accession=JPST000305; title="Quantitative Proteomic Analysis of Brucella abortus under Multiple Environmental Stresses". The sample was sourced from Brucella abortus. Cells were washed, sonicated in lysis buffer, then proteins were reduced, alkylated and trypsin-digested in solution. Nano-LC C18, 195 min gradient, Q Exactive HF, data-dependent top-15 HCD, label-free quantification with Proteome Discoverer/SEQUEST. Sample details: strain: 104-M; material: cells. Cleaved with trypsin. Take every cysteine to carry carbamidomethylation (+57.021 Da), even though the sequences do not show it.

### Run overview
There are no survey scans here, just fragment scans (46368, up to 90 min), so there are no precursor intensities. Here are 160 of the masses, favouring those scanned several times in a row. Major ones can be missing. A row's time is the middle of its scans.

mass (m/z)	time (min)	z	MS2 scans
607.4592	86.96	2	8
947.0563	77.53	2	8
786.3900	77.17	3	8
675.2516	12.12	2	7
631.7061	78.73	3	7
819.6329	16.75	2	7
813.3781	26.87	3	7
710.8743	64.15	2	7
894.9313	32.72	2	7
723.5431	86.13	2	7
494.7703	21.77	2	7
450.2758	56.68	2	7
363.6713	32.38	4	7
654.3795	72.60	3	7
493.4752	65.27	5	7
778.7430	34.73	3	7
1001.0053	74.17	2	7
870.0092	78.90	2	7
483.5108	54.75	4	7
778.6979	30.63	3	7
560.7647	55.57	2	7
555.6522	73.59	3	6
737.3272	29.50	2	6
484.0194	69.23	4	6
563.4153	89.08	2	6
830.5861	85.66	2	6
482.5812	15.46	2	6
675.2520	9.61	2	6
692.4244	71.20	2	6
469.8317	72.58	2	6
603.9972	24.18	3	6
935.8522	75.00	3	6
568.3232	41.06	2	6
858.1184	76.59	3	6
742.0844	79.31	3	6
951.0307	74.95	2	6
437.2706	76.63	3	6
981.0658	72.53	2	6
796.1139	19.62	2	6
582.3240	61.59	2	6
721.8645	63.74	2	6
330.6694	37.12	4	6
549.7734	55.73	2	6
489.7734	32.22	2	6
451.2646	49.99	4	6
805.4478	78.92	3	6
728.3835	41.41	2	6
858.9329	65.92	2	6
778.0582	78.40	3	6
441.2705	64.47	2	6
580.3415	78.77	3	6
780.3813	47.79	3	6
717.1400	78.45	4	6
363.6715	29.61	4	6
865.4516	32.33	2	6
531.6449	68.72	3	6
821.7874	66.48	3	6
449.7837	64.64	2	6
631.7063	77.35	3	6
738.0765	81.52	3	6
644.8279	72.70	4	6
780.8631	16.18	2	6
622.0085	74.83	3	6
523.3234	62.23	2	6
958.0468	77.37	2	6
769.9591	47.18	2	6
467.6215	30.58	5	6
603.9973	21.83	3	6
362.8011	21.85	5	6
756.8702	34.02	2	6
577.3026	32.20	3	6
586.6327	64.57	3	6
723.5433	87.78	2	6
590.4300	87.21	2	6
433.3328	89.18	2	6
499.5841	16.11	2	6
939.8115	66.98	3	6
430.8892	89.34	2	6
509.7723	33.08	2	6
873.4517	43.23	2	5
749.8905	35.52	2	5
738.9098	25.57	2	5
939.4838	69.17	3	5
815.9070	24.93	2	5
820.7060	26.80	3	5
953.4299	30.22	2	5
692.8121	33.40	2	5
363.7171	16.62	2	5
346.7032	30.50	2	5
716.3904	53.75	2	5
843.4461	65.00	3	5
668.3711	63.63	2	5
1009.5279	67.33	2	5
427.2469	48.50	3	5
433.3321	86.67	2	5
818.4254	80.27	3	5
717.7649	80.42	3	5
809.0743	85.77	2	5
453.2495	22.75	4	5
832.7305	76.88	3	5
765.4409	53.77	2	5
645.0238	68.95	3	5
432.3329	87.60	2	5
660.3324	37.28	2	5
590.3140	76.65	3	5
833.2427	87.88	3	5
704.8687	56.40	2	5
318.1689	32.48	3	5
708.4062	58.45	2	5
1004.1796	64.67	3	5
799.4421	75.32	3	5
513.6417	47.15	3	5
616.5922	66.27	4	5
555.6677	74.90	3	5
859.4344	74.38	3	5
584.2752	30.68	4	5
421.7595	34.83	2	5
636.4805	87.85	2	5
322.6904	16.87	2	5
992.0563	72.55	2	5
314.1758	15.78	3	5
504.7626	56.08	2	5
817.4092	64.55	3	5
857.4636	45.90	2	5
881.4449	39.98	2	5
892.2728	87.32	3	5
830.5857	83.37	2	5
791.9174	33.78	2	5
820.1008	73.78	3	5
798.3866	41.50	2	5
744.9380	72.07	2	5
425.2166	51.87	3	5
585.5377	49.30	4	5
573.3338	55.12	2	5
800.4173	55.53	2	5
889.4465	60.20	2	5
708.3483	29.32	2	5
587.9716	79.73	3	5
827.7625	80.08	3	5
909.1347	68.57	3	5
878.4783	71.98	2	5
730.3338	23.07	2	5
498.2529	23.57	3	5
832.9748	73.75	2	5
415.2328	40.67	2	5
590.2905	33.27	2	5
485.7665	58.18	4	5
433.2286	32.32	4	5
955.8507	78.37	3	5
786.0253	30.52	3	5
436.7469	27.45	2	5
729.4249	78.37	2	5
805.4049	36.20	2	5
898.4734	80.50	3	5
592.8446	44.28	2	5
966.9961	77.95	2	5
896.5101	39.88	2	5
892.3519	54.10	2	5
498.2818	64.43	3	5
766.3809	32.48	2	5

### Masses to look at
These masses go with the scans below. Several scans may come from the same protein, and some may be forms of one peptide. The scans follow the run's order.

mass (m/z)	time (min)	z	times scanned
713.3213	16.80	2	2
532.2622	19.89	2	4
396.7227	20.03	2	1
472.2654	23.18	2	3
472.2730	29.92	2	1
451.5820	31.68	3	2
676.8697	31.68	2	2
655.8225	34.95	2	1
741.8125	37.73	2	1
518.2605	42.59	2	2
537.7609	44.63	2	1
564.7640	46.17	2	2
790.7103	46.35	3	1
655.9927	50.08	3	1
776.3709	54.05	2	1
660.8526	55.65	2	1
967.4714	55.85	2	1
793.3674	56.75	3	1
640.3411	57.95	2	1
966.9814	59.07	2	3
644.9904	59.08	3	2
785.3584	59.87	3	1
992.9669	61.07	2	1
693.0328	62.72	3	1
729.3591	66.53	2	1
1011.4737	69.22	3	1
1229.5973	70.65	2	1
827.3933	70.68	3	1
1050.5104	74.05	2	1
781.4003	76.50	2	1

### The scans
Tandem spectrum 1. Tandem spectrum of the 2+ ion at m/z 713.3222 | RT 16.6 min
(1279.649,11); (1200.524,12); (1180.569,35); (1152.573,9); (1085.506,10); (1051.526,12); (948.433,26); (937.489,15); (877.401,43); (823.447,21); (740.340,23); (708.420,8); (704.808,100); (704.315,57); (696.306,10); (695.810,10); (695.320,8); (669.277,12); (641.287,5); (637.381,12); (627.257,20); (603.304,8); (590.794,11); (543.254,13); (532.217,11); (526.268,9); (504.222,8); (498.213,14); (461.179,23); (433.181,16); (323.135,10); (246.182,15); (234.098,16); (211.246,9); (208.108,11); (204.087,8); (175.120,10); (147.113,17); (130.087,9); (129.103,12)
Candidate sequences:
#1 QPDHAHIEYCR (near certain, 99%)
Fragment annotation:
prec-NH3++	704.808
prec-H2O++	704.315
y6	877.401
y7	948.433
y5	740.340
b4-NH3	461.179
y4	627.257
y3	498.213
y8++	543.254
y9	1200.524
b6-NH3	669.277
b2-H2O	208.108
b5-NH3	532.217
b3-H2O	323.135
y8	1085.506
y1	175.120

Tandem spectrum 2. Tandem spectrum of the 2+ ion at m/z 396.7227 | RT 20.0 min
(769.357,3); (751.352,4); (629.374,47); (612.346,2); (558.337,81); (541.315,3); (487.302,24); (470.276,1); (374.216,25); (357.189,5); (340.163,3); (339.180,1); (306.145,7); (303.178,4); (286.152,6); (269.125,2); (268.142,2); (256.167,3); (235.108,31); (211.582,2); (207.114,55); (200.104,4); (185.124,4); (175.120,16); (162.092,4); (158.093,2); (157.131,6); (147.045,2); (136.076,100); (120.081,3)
Candidate sequences:
#1 YAALAQR (near certain, 99%)
Fragment annotation:
Y immonium	136.076
y5	558.337
a2	207.114
y6	629.374
b2	235.108
y3	374.216
y4	487.302
y1	175.120
b3	306.145
y2-NH3	286.152
y3-NH3	357.189
y2	303.178
int(AQ)	200.104
int(AAL)	256.167
y5-NH3	541.315
y1-NH3	158.093
y6-NH3	612.346
y4-NH3	470.276

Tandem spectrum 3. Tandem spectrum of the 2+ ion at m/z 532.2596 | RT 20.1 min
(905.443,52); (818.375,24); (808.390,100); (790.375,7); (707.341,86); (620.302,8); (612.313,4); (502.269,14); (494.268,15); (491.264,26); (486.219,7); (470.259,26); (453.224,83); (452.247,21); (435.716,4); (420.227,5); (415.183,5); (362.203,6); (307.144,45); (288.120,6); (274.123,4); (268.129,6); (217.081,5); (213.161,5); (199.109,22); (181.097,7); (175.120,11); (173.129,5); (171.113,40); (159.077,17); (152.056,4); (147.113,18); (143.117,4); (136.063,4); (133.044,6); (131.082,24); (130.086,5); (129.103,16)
Candidate sequences:
#1 GTPTSEALCK (near certain, 99%)
Fragment annotation:
y7	808.390
y6	707.341
y8++	453.224
y8	905.443
y2	307.144
int(TP-CO)	171.113
y4	491.264
a2	131.082
int(TP)	199.109
y1	147.113
b2	159.077
y1-H2O	129.103
y5	620.302
y7-H2O	790.375
int(TP-H2O)	181.097
int(PTSEA)	486.219
int(SEA)	288.120
C(cam) immonium	133.044
y1-NH3	130.086
int(PTSE)	415.183
y3	420.227
int(SE)	217.081
int(LC)	274.123

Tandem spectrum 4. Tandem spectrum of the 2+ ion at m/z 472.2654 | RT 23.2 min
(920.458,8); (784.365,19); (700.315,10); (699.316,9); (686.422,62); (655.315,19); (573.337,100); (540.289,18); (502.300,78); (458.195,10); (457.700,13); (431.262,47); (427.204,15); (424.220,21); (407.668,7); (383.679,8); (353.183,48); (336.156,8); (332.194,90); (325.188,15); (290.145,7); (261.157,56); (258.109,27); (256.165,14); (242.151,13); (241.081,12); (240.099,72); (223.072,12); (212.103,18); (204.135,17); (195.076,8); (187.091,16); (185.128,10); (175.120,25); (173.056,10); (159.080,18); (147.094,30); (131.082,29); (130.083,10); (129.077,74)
Candidate sequences:
#1 EQLAAVAGGK (near certain, 99%)
Fragment annotation:
y7	573.337
y4	332.194
y6	502.300
b2-H2O	240.099
y8	686.422
y3	261.157
b3-H2O	353.183
y5	431.262
b2	258.109
b4-H2O	424.220
y2	204.135
int(LAA)	256.165
int(QL)	242.151
b2-NH3	241.081
int(LA)	185.128

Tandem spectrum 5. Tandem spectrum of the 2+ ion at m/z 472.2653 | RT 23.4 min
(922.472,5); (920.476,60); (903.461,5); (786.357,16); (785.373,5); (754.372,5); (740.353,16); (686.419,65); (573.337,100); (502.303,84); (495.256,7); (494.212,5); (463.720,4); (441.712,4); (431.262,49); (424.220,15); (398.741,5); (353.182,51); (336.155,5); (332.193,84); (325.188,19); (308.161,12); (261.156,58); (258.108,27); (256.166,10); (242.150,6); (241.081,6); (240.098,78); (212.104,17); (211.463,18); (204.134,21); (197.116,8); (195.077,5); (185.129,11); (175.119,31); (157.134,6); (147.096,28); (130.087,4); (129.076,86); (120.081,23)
The same precursor as scan 4 and at about the same time. The peaks in common include that scan's b2, y2, y3, y4, y5, y6, y7 and y8.
Candidate sequences:
#1 EQLAAVAGGK (near certain, 99%)
Fragment annotation:
y7	573.337
y4	332.193
y6	502.303
b2-H2O	240.098
y8	686.419
y3	261.156
b3-H2O	353.182
y5	431.262
b2	258.108
y2	204.134
b4-H2O	424.220
int(LA)	185.129
int(LAA)	256.166
b5-H2O	495.256
b2-NH3	241.081
int(QL)	242.150
int(LA-CO)	157.134
y1-NH3	130.087

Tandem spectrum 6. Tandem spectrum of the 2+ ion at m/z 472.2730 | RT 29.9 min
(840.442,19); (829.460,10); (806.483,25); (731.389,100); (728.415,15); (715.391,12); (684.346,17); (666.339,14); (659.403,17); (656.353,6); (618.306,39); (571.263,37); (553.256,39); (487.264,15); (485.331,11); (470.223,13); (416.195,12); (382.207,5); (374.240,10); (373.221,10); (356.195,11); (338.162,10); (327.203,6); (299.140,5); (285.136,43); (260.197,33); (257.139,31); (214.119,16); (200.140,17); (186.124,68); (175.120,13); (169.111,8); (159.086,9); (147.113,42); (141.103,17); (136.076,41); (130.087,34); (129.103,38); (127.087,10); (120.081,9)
Candidate sequences:
#1 HFANTILK (near certain, 99%)
Fragment annotation:
b2	285.136
y1	147.113
b5-H2O	553.256
y1-H2O	129.103
b5	571.263
y1-NH3	130.087
y2	260.197
a2	257.139
y7	806.483
y6	659.403
b6	684.346
b6-H2O	666.339
b3-H2O	338.162
F immonium	120.081
a6	656.353

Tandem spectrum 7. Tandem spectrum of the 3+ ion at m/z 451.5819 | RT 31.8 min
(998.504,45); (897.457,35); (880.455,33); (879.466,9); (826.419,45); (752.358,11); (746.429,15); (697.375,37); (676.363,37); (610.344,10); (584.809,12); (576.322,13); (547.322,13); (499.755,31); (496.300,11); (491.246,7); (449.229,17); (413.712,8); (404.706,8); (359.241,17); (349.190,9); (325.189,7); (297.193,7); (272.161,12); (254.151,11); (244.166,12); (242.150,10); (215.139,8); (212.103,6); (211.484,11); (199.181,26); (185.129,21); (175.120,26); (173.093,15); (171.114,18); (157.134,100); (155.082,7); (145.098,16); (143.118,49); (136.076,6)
Candidate sequences:
#1 AIGITAESNHALR (near certain, 99%)
Fragment annotation:
a2	157.134
int(IG-CO)	143.118
y9	998.504
y7	826.419
y6	697.375
y8	897.457
y9++	499.755
y1	175.120
b2	185.129
int(IG)	171.114
y3	359.241
y8++	449.229
int(TA-CO)	145.098
int(TA)	173.093
y11++	584.809
int(GIT)	272.161
y4	496.300
int(GIT-H2O)	254.151
b3	242.150
y5	610.344
y6++	349.190
y7++	413.712
y7-H2O++	404.706
int(IT)	215.139
y9-NH3++	491.246
int(TA-H2O)	155.082

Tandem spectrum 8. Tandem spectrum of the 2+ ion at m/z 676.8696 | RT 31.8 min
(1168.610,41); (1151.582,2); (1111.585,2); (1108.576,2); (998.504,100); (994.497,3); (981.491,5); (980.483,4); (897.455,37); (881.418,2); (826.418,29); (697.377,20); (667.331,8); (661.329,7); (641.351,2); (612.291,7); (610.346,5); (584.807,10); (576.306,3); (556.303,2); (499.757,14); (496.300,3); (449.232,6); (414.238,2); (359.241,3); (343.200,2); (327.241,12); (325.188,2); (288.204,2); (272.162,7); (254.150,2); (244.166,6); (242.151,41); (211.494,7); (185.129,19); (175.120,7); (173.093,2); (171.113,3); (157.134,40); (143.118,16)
Same neutral mass as scan 7, in a different charge state and at about the same time. Shared peaks include that scan's y5, y6, y7, y8, y8++, y9, y9++ and y11++.
Candidate sequences:
#1 AIGITAESNHALR (near certain, 99%)
Fragment annotation:
y9	998.504
b3	242.151
y11	1168.610
a2	157.134
y8	897.455
y7	826.418
y6	697.377
b2	185.129
int(IG-CO)	143.118
y9++	499.757
y11++	584.807
int(GIT)	272.162
y1	175.120
y8++	449.232
y5	610.346
y4	496.300
b10	994.497
int(IG)	171.113
y3	359.241
y11-NH3	1151.582
y10	1111.585
int(GITA)	343.200
y12++	641.351
y2	288.204
int(TA)	173.093
y10++	556.303
int(GIT-H2O)	254.150

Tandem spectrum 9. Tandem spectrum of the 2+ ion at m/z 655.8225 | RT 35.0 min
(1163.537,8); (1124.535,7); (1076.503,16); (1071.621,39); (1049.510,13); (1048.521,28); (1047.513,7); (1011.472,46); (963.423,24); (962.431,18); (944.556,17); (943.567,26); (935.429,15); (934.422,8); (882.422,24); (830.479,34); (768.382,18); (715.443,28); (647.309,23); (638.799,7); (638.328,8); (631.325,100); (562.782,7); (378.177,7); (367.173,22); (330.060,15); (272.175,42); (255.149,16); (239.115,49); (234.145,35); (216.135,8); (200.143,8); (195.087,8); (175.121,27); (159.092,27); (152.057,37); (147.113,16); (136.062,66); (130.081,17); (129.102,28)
Candidate sequences:
#1 WLENHPMVER (near certain, 99%)
Fragment annotation:
y5	631.325
y8	1011.472
a2	272.175
y1	175.121
W immonium	159.092
y7	882.422
prec-NH3++	647.309
y6	768.382
y9++	562.782
y9	1124.535

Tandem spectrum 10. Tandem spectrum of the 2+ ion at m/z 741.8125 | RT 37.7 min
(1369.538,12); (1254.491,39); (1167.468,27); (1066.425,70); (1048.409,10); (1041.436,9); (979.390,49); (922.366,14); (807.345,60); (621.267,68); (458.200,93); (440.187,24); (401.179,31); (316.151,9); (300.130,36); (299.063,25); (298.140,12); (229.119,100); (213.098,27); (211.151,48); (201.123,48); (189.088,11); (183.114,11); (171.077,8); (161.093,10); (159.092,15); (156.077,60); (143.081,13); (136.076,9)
Candidate sequences:
#1 IDSTSGDWYGTSGH (near certain, 99%)
Fragment annotation:
b2	229.119
y5	458.200
y10	1066.425
y6	621.267
y7	807.345
y1	156.077
y9	979.390
a2	201.123
y12	1254.491
y3	300.130
y4	401.179
y11	1167.468
y2	213.098
y5-H2O	440.187
W immonium	159.092
y8	922.366
b3-H2O	298.140
y13	1369.538
int(ST)	189.088
int(ST-CO)	161.093
y10-H2O	1048.409
b3	316.151
Y immonium	136.076
int(ST-H2O)	171.077

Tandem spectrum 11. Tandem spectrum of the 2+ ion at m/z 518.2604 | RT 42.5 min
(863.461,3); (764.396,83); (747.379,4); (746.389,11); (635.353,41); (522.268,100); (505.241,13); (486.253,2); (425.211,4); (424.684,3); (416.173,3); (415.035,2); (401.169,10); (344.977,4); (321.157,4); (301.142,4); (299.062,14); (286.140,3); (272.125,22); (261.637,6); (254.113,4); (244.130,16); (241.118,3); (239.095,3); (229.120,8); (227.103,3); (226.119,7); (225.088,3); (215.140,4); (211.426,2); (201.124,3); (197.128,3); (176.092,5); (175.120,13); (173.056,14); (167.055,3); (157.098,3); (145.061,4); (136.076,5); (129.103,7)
Candidate sequences:
#1 DGVELPSYR (near certain, 99%)
Fragment annotation:
y4	522.268
y6	764.396
y5	635.353
b3	272.125
a3	244.130
b2	173.056
y4-NH3	505.241
y1	175.120
y6-H2O	746.389
b4	401.169
int(VE)	229.120
int(GV-CO)	129.103
y4++	261.637
Y immonium	136.076
a2	145.061
y3	425.211
b3-H2O	254.113
y2-NH3	321.157
y7	863.461
int(GVE)	286.140
int(VE-CO)	201.124
int(GV)	157.098

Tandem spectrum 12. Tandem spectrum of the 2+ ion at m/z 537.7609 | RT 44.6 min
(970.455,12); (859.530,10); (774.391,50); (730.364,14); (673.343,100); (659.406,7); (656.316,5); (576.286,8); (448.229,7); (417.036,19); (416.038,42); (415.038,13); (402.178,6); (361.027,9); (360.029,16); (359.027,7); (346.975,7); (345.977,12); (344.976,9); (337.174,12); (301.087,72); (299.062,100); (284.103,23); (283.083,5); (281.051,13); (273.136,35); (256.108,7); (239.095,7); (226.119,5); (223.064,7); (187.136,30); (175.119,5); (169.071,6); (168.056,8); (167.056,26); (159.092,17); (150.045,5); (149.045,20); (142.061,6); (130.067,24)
Candidate sequences:
#1 NWTPQSWR (near certain, 99%)
Fragment annotation:
y5	673.343
y6	774.391
a2	273.136
b2-NH3	284.103
W immonium	159.092
y5++	337.174
y4	576.286
y3	448.229
b3	402.178
y1	175.119
y5-NH3	656.316

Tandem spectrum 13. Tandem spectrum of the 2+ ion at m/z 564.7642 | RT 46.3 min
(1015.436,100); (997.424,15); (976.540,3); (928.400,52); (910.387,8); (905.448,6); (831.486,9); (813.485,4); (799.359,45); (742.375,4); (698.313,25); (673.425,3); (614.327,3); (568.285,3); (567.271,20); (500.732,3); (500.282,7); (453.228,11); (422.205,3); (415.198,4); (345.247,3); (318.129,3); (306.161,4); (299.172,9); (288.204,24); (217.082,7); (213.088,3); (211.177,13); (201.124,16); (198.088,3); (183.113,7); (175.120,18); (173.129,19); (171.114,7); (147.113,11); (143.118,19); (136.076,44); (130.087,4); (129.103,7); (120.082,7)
Candidate sequences:
#1 ISETMNFMR (near certain, 99%)
Fragment annotation:
y8	1015.436
y7	928.400
y6	799.359
y5	698.313
y4	567.271
a2	173.129
y1	175.120
b2	201.124
y8-H2O	997.424
y3	453.228
y7-H2O	910.387
b2-H2O	183.113
int(SE)	217.082
F immonium	120.082
y2	306.161
int(SET)	318.129
Likely also present: NSNVCVLYQNPDLR [z=3] - y2 288.204, b4 415.198, y4 500.282, y5 614.327, y7 905.448

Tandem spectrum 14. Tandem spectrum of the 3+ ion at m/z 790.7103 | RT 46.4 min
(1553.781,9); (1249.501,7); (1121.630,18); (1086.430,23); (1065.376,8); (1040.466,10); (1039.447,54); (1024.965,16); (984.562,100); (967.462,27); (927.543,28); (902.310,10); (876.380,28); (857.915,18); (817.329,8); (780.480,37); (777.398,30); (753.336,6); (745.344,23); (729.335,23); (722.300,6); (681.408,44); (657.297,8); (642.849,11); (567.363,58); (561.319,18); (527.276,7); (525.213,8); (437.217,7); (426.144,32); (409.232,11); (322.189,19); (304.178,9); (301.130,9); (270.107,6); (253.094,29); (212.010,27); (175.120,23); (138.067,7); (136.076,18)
Candidate sequences:
#1 LAHDGYCPGDYHGFVNPPVVR (near certain, 99%)
Fragment annotation:
y9	984.562
y5	567.363
y6	681.408
y7	780.480
y14++	777.398
int(HD)	253.094
y8	927.543
y17++	967.462
y1	175.120
b10	1086.430
y19+++	729.335
b3	322.189
Y immonium	136.076
y10++	561.319
y10	1121.630
y18++	1024.965
y11++	642.849
b19-NH3++	1040.466
b3-H2O	304.178
y14	1553.781
int(YH)	301.130
b7	817.329
b6	657.297
b4	437.217
b11	1249.501
int(PGD)	270.107
b13++	722.300

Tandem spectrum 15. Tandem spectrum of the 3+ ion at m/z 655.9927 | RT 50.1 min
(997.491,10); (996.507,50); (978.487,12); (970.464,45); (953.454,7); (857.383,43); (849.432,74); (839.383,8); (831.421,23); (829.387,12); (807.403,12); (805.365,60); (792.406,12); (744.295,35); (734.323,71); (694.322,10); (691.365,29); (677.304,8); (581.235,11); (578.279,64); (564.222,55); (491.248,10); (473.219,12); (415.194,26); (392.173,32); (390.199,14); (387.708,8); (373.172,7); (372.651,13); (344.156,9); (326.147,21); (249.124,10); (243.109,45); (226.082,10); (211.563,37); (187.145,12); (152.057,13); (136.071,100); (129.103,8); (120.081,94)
Candidate sequences:
#1 YPSGHSDILFGTISTNEK (near certain, 99%)
Fragment annotation:
F immonium	120.081
y8	849.432
y5	578.279
y9	996.507
b9	970.464
b8	857.383
b7	744.295
y6	691.365
y8-H2O	831.421
y3	390.199
b7++	372.651
a8	829.387
y7	792.406
y9-H2O	978.487
int(PSGHSD)	581.235
y4	491.248
y7-H2O++	387.708
y1-H2O	129.103
y3-NH3	373.172
Likely also present: LTQMSVNCNLAGLGDCGR [z=3] - y3 392.173, y5 564.222, y6 677.304, y7 734.323, y8 805.365

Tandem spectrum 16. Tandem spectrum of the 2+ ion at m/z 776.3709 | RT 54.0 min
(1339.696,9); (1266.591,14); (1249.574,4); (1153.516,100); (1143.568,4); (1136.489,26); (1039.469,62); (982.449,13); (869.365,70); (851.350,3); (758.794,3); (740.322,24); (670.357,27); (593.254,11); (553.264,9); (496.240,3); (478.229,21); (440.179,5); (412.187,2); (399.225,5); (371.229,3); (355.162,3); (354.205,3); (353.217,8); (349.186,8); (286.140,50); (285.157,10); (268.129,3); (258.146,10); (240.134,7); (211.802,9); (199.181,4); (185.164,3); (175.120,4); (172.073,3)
Candidate sequences:
#1 GDIINGIEFDESSR (near certain, 99%)
Fragment annotation:
y10	1153.516
y7	869.365
y9	1039.469
b3	286.140
y10-NH3	1136.489
y6	740.322
y4	478.229
y11	1266.591
y8	982.449
y5	593.254
int(ING)	285.157
a3	258.146
b6-NH3	553.264
y3	349.186
b4	399.225
y1	175.120
y11-NH3	1249.574
b5-NH3	496.240
a4	371.229
y7-H2O	851.350
int(NG)	172.073
b3-H2O	268.129

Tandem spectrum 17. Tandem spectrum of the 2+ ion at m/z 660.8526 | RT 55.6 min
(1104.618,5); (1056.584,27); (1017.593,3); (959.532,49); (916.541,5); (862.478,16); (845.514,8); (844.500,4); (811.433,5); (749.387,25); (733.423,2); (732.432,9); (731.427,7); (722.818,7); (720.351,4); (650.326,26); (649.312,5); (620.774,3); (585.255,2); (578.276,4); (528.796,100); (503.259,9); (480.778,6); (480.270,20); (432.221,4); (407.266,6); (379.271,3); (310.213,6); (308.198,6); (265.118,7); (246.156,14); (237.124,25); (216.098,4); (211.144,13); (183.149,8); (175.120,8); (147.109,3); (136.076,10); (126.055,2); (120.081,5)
Candidate sequences:
#1 TYPPLVFAGEAR (near certain, 99%)
Fragment annotation:
y10++	528.796
y9	959.532
y10	1056.584
y6	650.326
a2	237.124
y9++	480.270
y8	862.478
y2	246.156
int(PL)	211.144
Y immonium	136.076
y5	503.259
y1	175.120
int(PL-CO)	183.149
b2	265.118
int(PLV)	310.213
int(PPL)	308.198
int(PPLV)	407.266
F immonium	120.081
y4	432.221

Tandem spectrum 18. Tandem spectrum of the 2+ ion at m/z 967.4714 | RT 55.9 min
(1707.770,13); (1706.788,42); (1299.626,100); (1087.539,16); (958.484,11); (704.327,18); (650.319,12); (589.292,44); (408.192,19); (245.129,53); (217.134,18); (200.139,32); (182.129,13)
Candidate sequences:
#1 QVPFYPDAQALN(+0.98)DVEAR (very likely, 90%)
Fragment annotation:
y12	1299.626
int(PF)	245.129
y5	589.292
y15	1706.788
a2	200.139
int(PFY)	408.192
int(PF-CO)	217.134
y6	704.327
y10	1087.539
y12++	650.319

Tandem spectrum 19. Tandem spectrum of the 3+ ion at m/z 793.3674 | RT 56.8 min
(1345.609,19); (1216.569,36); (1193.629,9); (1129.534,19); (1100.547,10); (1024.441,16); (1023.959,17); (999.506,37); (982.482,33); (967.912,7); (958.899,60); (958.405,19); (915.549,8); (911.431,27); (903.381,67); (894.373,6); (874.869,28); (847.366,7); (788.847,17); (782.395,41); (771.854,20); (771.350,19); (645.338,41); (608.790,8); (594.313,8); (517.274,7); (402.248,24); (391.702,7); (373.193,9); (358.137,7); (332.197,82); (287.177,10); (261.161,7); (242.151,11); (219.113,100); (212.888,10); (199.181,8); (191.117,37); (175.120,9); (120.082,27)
Candidate sequences:
#1 AFLLQGGDCAESFAEHGADNIR (near certain, 99%)
Fragment annotation:
b2	219.113
b3	332.197
y17++	903.381
y18-NH3++	958.899
y7	782.395
y6	645.338
a2	191.117
y11	1216.569
y9	982.482
y16++	874.869
F immonium	120.082
y8	911.431
y3	402.248
y18-H2O++	958.405
y12	1345.609
y10	1129.534
y19++	1023.959
y14++	788.847
int(LQ)	242.151
y1	175.120
y11++	608.790
int(FL)	261.161
y4	517.274
y7++	391.702
int(QGGD)	358.137
y17-H2O++	894.373

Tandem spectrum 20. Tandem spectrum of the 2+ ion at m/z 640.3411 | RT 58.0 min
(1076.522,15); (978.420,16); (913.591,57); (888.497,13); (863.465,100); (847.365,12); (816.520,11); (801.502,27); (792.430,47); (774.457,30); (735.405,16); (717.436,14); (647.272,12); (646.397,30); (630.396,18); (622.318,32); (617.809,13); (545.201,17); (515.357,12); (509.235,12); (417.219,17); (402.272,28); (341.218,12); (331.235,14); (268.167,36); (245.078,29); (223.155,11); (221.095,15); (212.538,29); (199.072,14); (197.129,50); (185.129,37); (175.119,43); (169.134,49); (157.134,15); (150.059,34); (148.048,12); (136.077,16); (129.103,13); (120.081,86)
Candidate sequences: no peptide assigned
Some peaks fit a peptide that may have been co-isolated: EDFNGAMLALAK [z=2] - b2 245.078, y3 331.235, y4 402.272, y5 515.357, y6 646.397, y7 717.436, y8 774.457, y9 888.497

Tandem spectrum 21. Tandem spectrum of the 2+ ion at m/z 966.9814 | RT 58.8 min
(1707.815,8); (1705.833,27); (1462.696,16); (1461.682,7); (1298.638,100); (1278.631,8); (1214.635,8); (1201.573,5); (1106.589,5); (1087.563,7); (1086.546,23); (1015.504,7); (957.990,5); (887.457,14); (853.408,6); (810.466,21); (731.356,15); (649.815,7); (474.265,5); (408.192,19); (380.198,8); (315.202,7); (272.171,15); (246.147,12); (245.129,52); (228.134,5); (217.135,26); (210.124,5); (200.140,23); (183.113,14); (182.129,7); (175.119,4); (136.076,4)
Compared with scan 18, the neutral mass is about 0.98 Da lighter. Moved by the same mass, divided by the ion's charge: scan 18's y10 to 1086.546, y12 to 1298.638, y12++ to 649.815, y15 to 1705.833.
Candidate sequences:
#1 QVPFYPDAQALNDVEAR (near certain, 99%)
Fragment annotation:
y12	1298.638
int(PF)	245.129
y15	1705.833
y10	1086.546
a2	200.140
int(PFY)	408.192
y13++	731.356
y8	887.457
y13	1461.682
y9	1015.504
y12++	649.815
y15++	853.408
y11	1201.573
b2-H2O	210.124
prec-H2O++	957.990
y4	474.265
b2	228.134
Y immonium	136.076
y1	175.119

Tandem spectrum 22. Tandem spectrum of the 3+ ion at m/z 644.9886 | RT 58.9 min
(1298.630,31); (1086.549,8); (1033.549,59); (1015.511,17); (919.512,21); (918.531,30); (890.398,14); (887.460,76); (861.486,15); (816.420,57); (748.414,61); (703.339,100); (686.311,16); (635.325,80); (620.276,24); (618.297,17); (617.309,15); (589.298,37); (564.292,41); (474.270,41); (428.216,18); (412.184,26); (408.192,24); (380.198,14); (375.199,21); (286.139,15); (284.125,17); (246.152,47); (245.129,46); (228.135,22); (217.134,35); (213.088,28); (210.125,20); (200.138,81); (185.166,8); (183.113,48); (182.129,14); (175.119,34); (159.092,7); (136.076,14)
The same neutral mass as scan 21, in a different charge state and at about the same time. Recurring here: scan 21's b2, y1, y4, y8, y9, y10 and y12.
Candidate sequences:
#1 QVPFYPDAQALNDVEAR (near certain, 99%)
Fragment annotation:
y6	703.339
a2	200.138
b5	635.325
y8	887.460
y7	816.420
y2	246.152
int(PF)	245.129
y4	474.270
y5	589.298
int(PF-CO)	217.134
y1	175.119
y12	1298.630
int(PD)	213.088
int(PDAQ)	412.184
int(PFYPD)	620.276
int(PFY)	408.192
b2	228.135
y3	375.199
b2-H2O	210.125
b5-NH3	618.297
y9	1015.511
int(PDA)	284.125
y6-NH3	686.311
b5-H2O	617.309
Y immonium	136.076
y10	1086.549

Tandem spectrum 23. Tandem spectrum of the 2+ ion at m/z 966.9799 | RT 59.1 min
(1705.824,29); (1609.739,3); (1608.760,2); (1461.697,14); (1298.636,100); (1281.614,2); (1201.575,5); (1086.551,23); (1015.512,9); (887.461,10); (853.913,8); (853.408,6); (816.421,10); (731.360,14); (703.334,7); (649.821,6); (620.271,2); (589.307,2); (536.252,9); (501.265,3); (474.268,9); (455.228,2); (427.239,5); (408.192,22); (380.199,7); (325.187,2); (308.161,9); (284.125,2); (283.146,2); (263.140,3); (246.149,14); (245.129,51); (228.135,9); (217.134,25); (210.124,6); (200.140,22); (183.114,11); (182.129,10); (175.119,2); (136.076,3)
Same neutral mass as scan 22, at another charge and at about the same time. The peaks in common include that scan's y1, y4, y6, y7, y8, y9, y10 and y12.
Candidate sequences:
#1 QVPFYPDAQALNDVEAR (near certain, 99%)
Fragment annotation:
y12	1298.636
int(PF)	245.129
y15	1705.824
int(PF-CO)	217.134
y10	1086.551
int(PFY)	408.192
a2	200.140
y13++	731.360
y13	1461.697
y8	887.461
y7	816.421
y9	1015.512
y4	474.268
b3-NH3	308.161
b2	228.135
y15++ isotope	853.913
y6	703.334
b2-H2O	210.124
y12++	649.821
y15++	853.408
y11	1201.575
Y immonium	136.076
b4-NH3	455.228
y14	1608.760
y12-NH3	1281.614
y1	175.119
int(PFYPD)	620.271
int(PDA)	284.125
b3	325.187

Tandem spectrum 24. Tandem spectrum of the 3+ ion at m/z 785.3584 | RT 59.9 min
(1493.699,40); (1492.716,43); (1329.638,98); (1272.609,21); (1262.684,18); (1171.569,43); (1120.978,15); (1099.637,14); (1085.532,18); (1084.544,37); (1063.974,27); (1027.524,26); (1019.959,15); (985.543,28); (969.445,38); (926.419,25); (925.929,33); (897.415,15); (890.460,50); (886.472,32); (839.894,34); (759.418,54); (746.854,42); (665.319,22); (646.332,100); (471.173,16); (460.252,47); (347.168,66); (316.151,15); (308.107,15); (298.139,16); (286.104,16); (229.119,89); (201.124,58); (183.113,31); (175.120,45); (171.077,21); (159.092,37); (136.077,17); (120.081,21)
Against scan 10, this peptide measures about 871.44 Da heavier. Recurring here: that scan's b2 and b3. Moved by the same mass: scan 10's y1 to 1027.524 (y8 here), y2 to 1084.544 (y9 here), y3 to 1171.569 (y10 here), y4 to 1272.609 (y11 here), y5 to 1329.638 (y12 here).
Candidate sequences:
#1 IDSTSGDWYGTSGHMIWIGDR (near certain, 99%)
Fragment annotation:
y5	646.332
y12	1329.638
b2	229.119
y3	347.168
a2	201.124
y6	759.418
y7	890.460
y4	460.252
y1	175.120
y10	1171.569
y13	1492.716
y13++	746.854
y17++	969.445
W immonium	159.092
y9	1084.544
y14++	839.894
y16++	925.929
y8	1027.524
y12++	665.319
y11	1272.609
Y immonium	136.077
b3-H2O	298.139
y15++	897.415
y20++	1120.978
y18++	1019.959
b3	316.151

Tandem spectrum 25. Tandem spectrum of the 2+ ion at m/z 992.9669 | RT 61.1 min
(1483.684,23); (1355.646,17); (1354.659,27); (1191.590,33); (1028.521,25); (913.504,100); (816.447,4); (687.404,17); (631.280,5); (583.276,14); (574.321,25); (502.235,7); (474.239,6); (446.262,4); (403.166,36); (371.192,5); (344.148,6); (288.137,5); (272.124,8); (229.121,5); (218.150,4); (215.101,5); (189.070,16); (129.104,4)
Candidate sequences:
#1 MGVDVEYYDPEIGADIAK (near certain, 99%)
Fragment annotation:
y9	913.504
b4	403.166
y11	1191.590
y12	1354.659
y6	574.321
y10	1028.521
y13	1483.684
y7	687.404
b2	189.070
int(PEIGAD)	583.276
int(GVD)	272.124
b5	502.235
int(DVE)	344.148
a5	474.239
int(GVDV)	371.192
b3	288.137
b6	631.280
int(VD)	215.101
int(VE)	229.121
y1-H2O	129.104
y8	816.447
y4	446.262
y2	218.150

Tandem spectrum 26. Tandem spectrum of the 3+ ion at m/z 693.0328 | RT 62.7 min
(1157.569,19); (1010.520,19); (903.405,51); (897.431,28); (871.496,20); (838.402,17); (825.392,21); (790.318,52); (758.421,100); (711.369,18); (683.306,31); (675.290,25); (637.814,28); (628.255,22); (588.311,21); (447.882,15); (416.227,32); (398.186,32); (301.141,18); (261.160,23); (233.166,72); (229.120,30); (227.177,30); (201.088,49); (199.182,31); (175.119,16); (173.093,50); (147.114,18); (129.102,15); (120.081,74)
Candidate sequences:
#1 FITASVPNTGSMLGLTAPGSR (very likely, 90%)
Fragment annotation:
y8	758.421
F immonium	120.081
a2	233.166
y4	416.227
b2	261.160
y6	588.311
y9	871.496
y1	175.119

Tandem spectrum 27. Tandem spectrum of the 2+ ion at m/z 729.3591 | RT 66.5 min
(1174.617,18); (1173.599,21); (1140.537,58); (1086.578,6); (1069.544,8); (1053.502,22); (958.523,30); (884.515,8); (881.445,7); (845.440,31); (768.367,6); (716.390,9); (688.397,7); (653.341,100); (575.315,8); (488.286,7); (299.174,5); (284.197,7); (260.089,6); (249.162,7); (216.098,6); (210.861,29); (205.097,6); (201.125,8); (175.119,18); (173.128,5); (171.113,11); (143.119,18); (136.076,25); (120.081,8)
Candidate sequences:
#1 FGISGDLDPFYAR (near certain, 99%)
Fragment annotation:
y5	653.341
y10	1140.537
Y immonium	136.076
y9	1053.502
y1	175.119
int(GI-CO)	143.119
int(GI)	171.113
int(IS)	201.125
F immonium	120.081
y7	881.445
int(SGD)	260.089
b2	205.097
y6	768.367
int(IS-CO)	173.128
Likely also present: YLANLLTAGKEEPVISALER [z=3] - y4 488.286, b5 575.315, y6 688.397, y8 884.515

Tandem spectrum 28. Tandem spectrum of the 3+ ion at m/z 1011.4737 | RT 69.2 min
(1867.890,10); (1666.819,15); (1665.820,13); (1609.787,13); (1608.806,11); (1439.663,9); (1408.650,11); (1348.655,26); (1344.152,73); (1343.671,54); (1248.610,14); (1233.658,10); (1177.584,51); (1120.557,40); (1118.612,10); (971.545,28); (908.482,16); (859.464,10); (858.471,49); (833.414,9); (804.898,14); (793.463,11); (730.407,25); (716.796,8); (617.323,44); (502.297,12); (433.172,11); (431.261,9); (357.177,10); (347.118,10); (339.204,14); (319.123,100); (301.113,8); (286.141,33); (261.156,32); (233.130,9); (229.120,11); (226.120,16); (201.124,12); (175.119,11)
Candidate sequences:
#1 CWPQLLETHGTMGLCAGPDDTYQILR (very likely, 90%)
Fragment annotation:
a2	319.123
y24++	1343.671
y10	1177.584
y9	1120.557
int(AGP)	226.120
y7	908.482
int(PQL)	339.204
y11	1248.610
y12	1408.650
y1	175.119
y6	793.463
y17	1867.890
b2	347.118
Likely also present: DIGAGPYDDFIQIDAAVNK [z=2] - b2 229.120, y2 261.156, b3 286.141, b4 357.177, y4 431.261, y5 502.297, y6 617.323, y7 730.407, y8 858.471, y15 1665.820

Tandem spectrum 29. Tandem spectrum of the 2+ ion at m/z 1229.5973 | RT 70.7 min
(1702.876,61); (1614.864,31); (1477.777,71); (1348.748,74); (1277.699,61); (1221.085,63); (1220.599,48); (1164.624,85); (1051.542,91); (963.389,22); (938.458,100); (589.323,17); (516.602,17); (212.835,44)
Candidate sequences:
#1 ETDFYTSHEALLLGYEEALTR (very likely, 90%)
Fragment annotation:
y8	938.458
y9	1051.542
y10	1164.624
y12	1348.748
y13	1477.777
prec-NH3++	1221.085
y11	1277.699
prec-H2O++	1220.599
y14	1614.864
b8-H2O	963.389
y5	589.323

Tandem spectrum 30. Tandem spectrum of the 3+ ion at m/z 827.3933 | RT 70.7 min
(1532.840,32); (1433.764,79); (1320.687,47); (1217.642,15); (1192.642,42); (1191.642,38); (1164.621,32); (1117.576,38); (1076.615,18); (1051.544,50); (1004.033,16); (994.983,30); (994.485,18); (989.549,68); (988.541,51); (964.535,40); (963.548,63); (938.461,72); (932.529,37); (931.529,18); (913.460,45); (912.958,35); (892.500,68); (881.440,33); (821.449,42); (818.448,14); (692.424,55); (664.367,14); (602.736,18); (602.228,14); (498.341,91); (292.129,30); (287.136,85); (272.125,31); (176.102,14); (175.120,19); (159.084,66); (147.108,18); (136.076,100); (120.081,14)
Candidate sequences:
#1 ETDFYTSHEALLLGYEEALTR with a sodium ion in place of a proton (+21.982 Da) (unlocalised) (toss-up, 40%)
Fragment annotation:
Y immonium	136.076
y8	938.461
y9	1051.544
y16++ isotope	913.460
y16++	912.958
y7	881.440
y10	1164.621
y17++ isotope	994.983
y1	175.120
y17++	994.485
b10++	602.228
F immonium	120.081

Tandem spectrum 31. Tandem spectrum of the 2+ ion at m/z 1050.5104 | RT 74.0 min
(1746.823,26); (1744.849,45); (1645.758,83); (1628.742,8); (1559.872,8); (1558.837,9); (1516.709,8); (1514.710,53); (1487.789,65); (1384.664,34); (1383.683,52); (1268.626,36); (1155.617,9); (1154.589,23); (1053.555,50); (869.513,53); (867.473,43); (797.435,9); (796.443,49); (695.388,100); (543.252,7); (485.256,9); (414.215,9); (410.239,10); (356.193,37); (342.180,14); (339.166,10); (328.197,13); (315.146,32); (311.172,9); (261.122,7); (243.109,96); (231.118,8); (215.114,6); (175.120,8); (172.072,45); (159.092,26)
Candidate sequences:
#1 GNAIVMMDNTWATPLYFR (near certain, 99%)
Fragment annotation:
y5	695.388
b3	243.109
y13	1645.758
y12	1514.710
y11	1383.683
y8	1053.555
y6	796.443
b2	172.072
y14	1744.849
y7	867.473
b4	356.193
y10	1268.626
W immonium	159.092
y9	1154.589
a4	328.197
b4-NH3	339.166
y3	485.256
y1	175.120
y13-NH3	1628.742
int(VM)	231.118
a3	215.114
Likely also present: AGWVEAPYMNLPAGLDGIVK [z=2] - b3 315.146, b4 414.215, y9 869.513, y14 1487.789, y15 1558.837

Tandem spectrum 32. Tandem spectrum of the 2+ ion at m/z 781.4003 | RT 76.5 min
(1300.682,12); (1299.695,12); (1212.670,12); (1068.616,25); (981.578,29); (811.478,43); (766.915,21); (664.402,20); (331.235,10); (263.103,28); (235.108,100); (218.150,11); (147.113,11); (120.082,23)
Candidate sequences:
#1 DFSGSSGIFSFVLAK (near certain, 99%)
Fragment annotation:
a2	235.108
y7	811.478
y9	981.578
b2	263.103
y10	1068.616
F immonium	120.082
y6	664.402
y12	1212.670
y13	1299.695
y2	218.150
y1	147.113
y3	331.235

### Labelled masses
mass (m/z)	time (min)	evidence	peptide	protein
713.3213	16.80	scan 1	QPDHAHIEYCR	dhs
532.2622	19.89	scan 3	GTPTSEALCK	metC
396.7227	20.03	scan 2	YAALAQR	dhs
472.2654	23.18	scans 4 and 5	EQLAAVAGGK	dhs
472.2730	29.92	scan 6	HFANTILK	metC
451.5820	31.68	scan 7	AIGITAESNHALR	dhs
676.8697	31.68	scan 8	AIGITAESNHALR	dhs
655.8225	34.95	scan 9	WLENHPMVER	metC
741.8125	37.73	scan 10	IDSTSGDWYGTSGH	dhs
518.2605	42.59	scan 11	DGVELPSYR	dhs
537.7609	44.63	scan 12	NWTPQSWR	dhs
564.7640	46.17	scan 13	ISETMNFMR	dhs
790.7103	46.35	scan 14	LAHDGYCPGDYHGFVNPPVVR	metC
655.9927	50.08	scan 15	YPSGHSDILFGTISTNEK	metC
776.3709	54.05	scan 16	GDIINGIEFDESSR	dhs
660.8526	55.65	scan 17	TYPPLVFAGEAR	dhs
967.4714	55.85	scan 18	QVPFYPDAQALN(+0.98)DVEAR	dhs
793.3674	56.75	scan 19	AFLLQGGDCAESFAEHGADNIR	dhs
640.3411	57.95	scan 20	unknown	-
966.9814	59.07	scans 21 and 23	QVPFYPDAQALNDVEAR	dhs
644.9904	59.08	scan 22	QVPFYPDAQALNDVEAR	dhs
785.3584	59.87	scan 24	IDSTSGDWYGTSGHMIWIGDR	dhs
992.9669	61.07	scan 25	MGVDVEYYDPEIGADIAK	metC
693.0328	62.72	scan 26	FITASVPNTGSMLGLTAPGSR	sfsA
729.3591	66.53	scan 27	FGISGDLDPFYAR	sfsA
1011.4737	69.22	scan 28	CWPQLLETHGTMGLCAGPDDTYQILR	metC
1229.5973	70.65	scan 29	ETDFYTSHEALLLGYEEALTR	dhs
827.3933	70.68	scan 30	ETDFYTSHEALLLGYEEALTR with a sodium ion in place of a proton (+21.982 Da); the site is not settled (only a guess)	dhs, if the peptide is right
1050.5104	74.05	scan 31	GNAIVMMDNTWATPLYFR	metC
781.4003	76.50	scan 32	DFSGSSGIFSFVLAK	metC

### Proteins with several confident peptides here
- Scans 1, 2, 4, 5, 7, 8, 10, 11, 12, 13, 16, 17, 18, 19, 21, 22, 23, 24 and 29: 14 peptides of Phospho-2-dehydro-3-deoxyheptonate aldolase (dhs, Q57DB6). These scans cover residues 4-11, 17-33, 36-47, 51-82, 125-147, 199-269 and 272-282 of its 459 residues. Scan 30 may belong here too.
- Scans 3, 6, 9, 14, 15, 25, 28, 31 and 32: 9 peptides of MetC, cystathionine beta-lyase (metC, Q57E07). These scans cover residues 7-27, 52-61, 108-115, 117-134, 168-185, 201-244, 266-275 and 293-307 of its 379 residues.
- Scans 26 and 27: 2 peptides of Sugar fermentation stimulation protein homolog (sfsA, Q57CL5). These scans cover residues 30-50 and 187-199 of its 238 residues.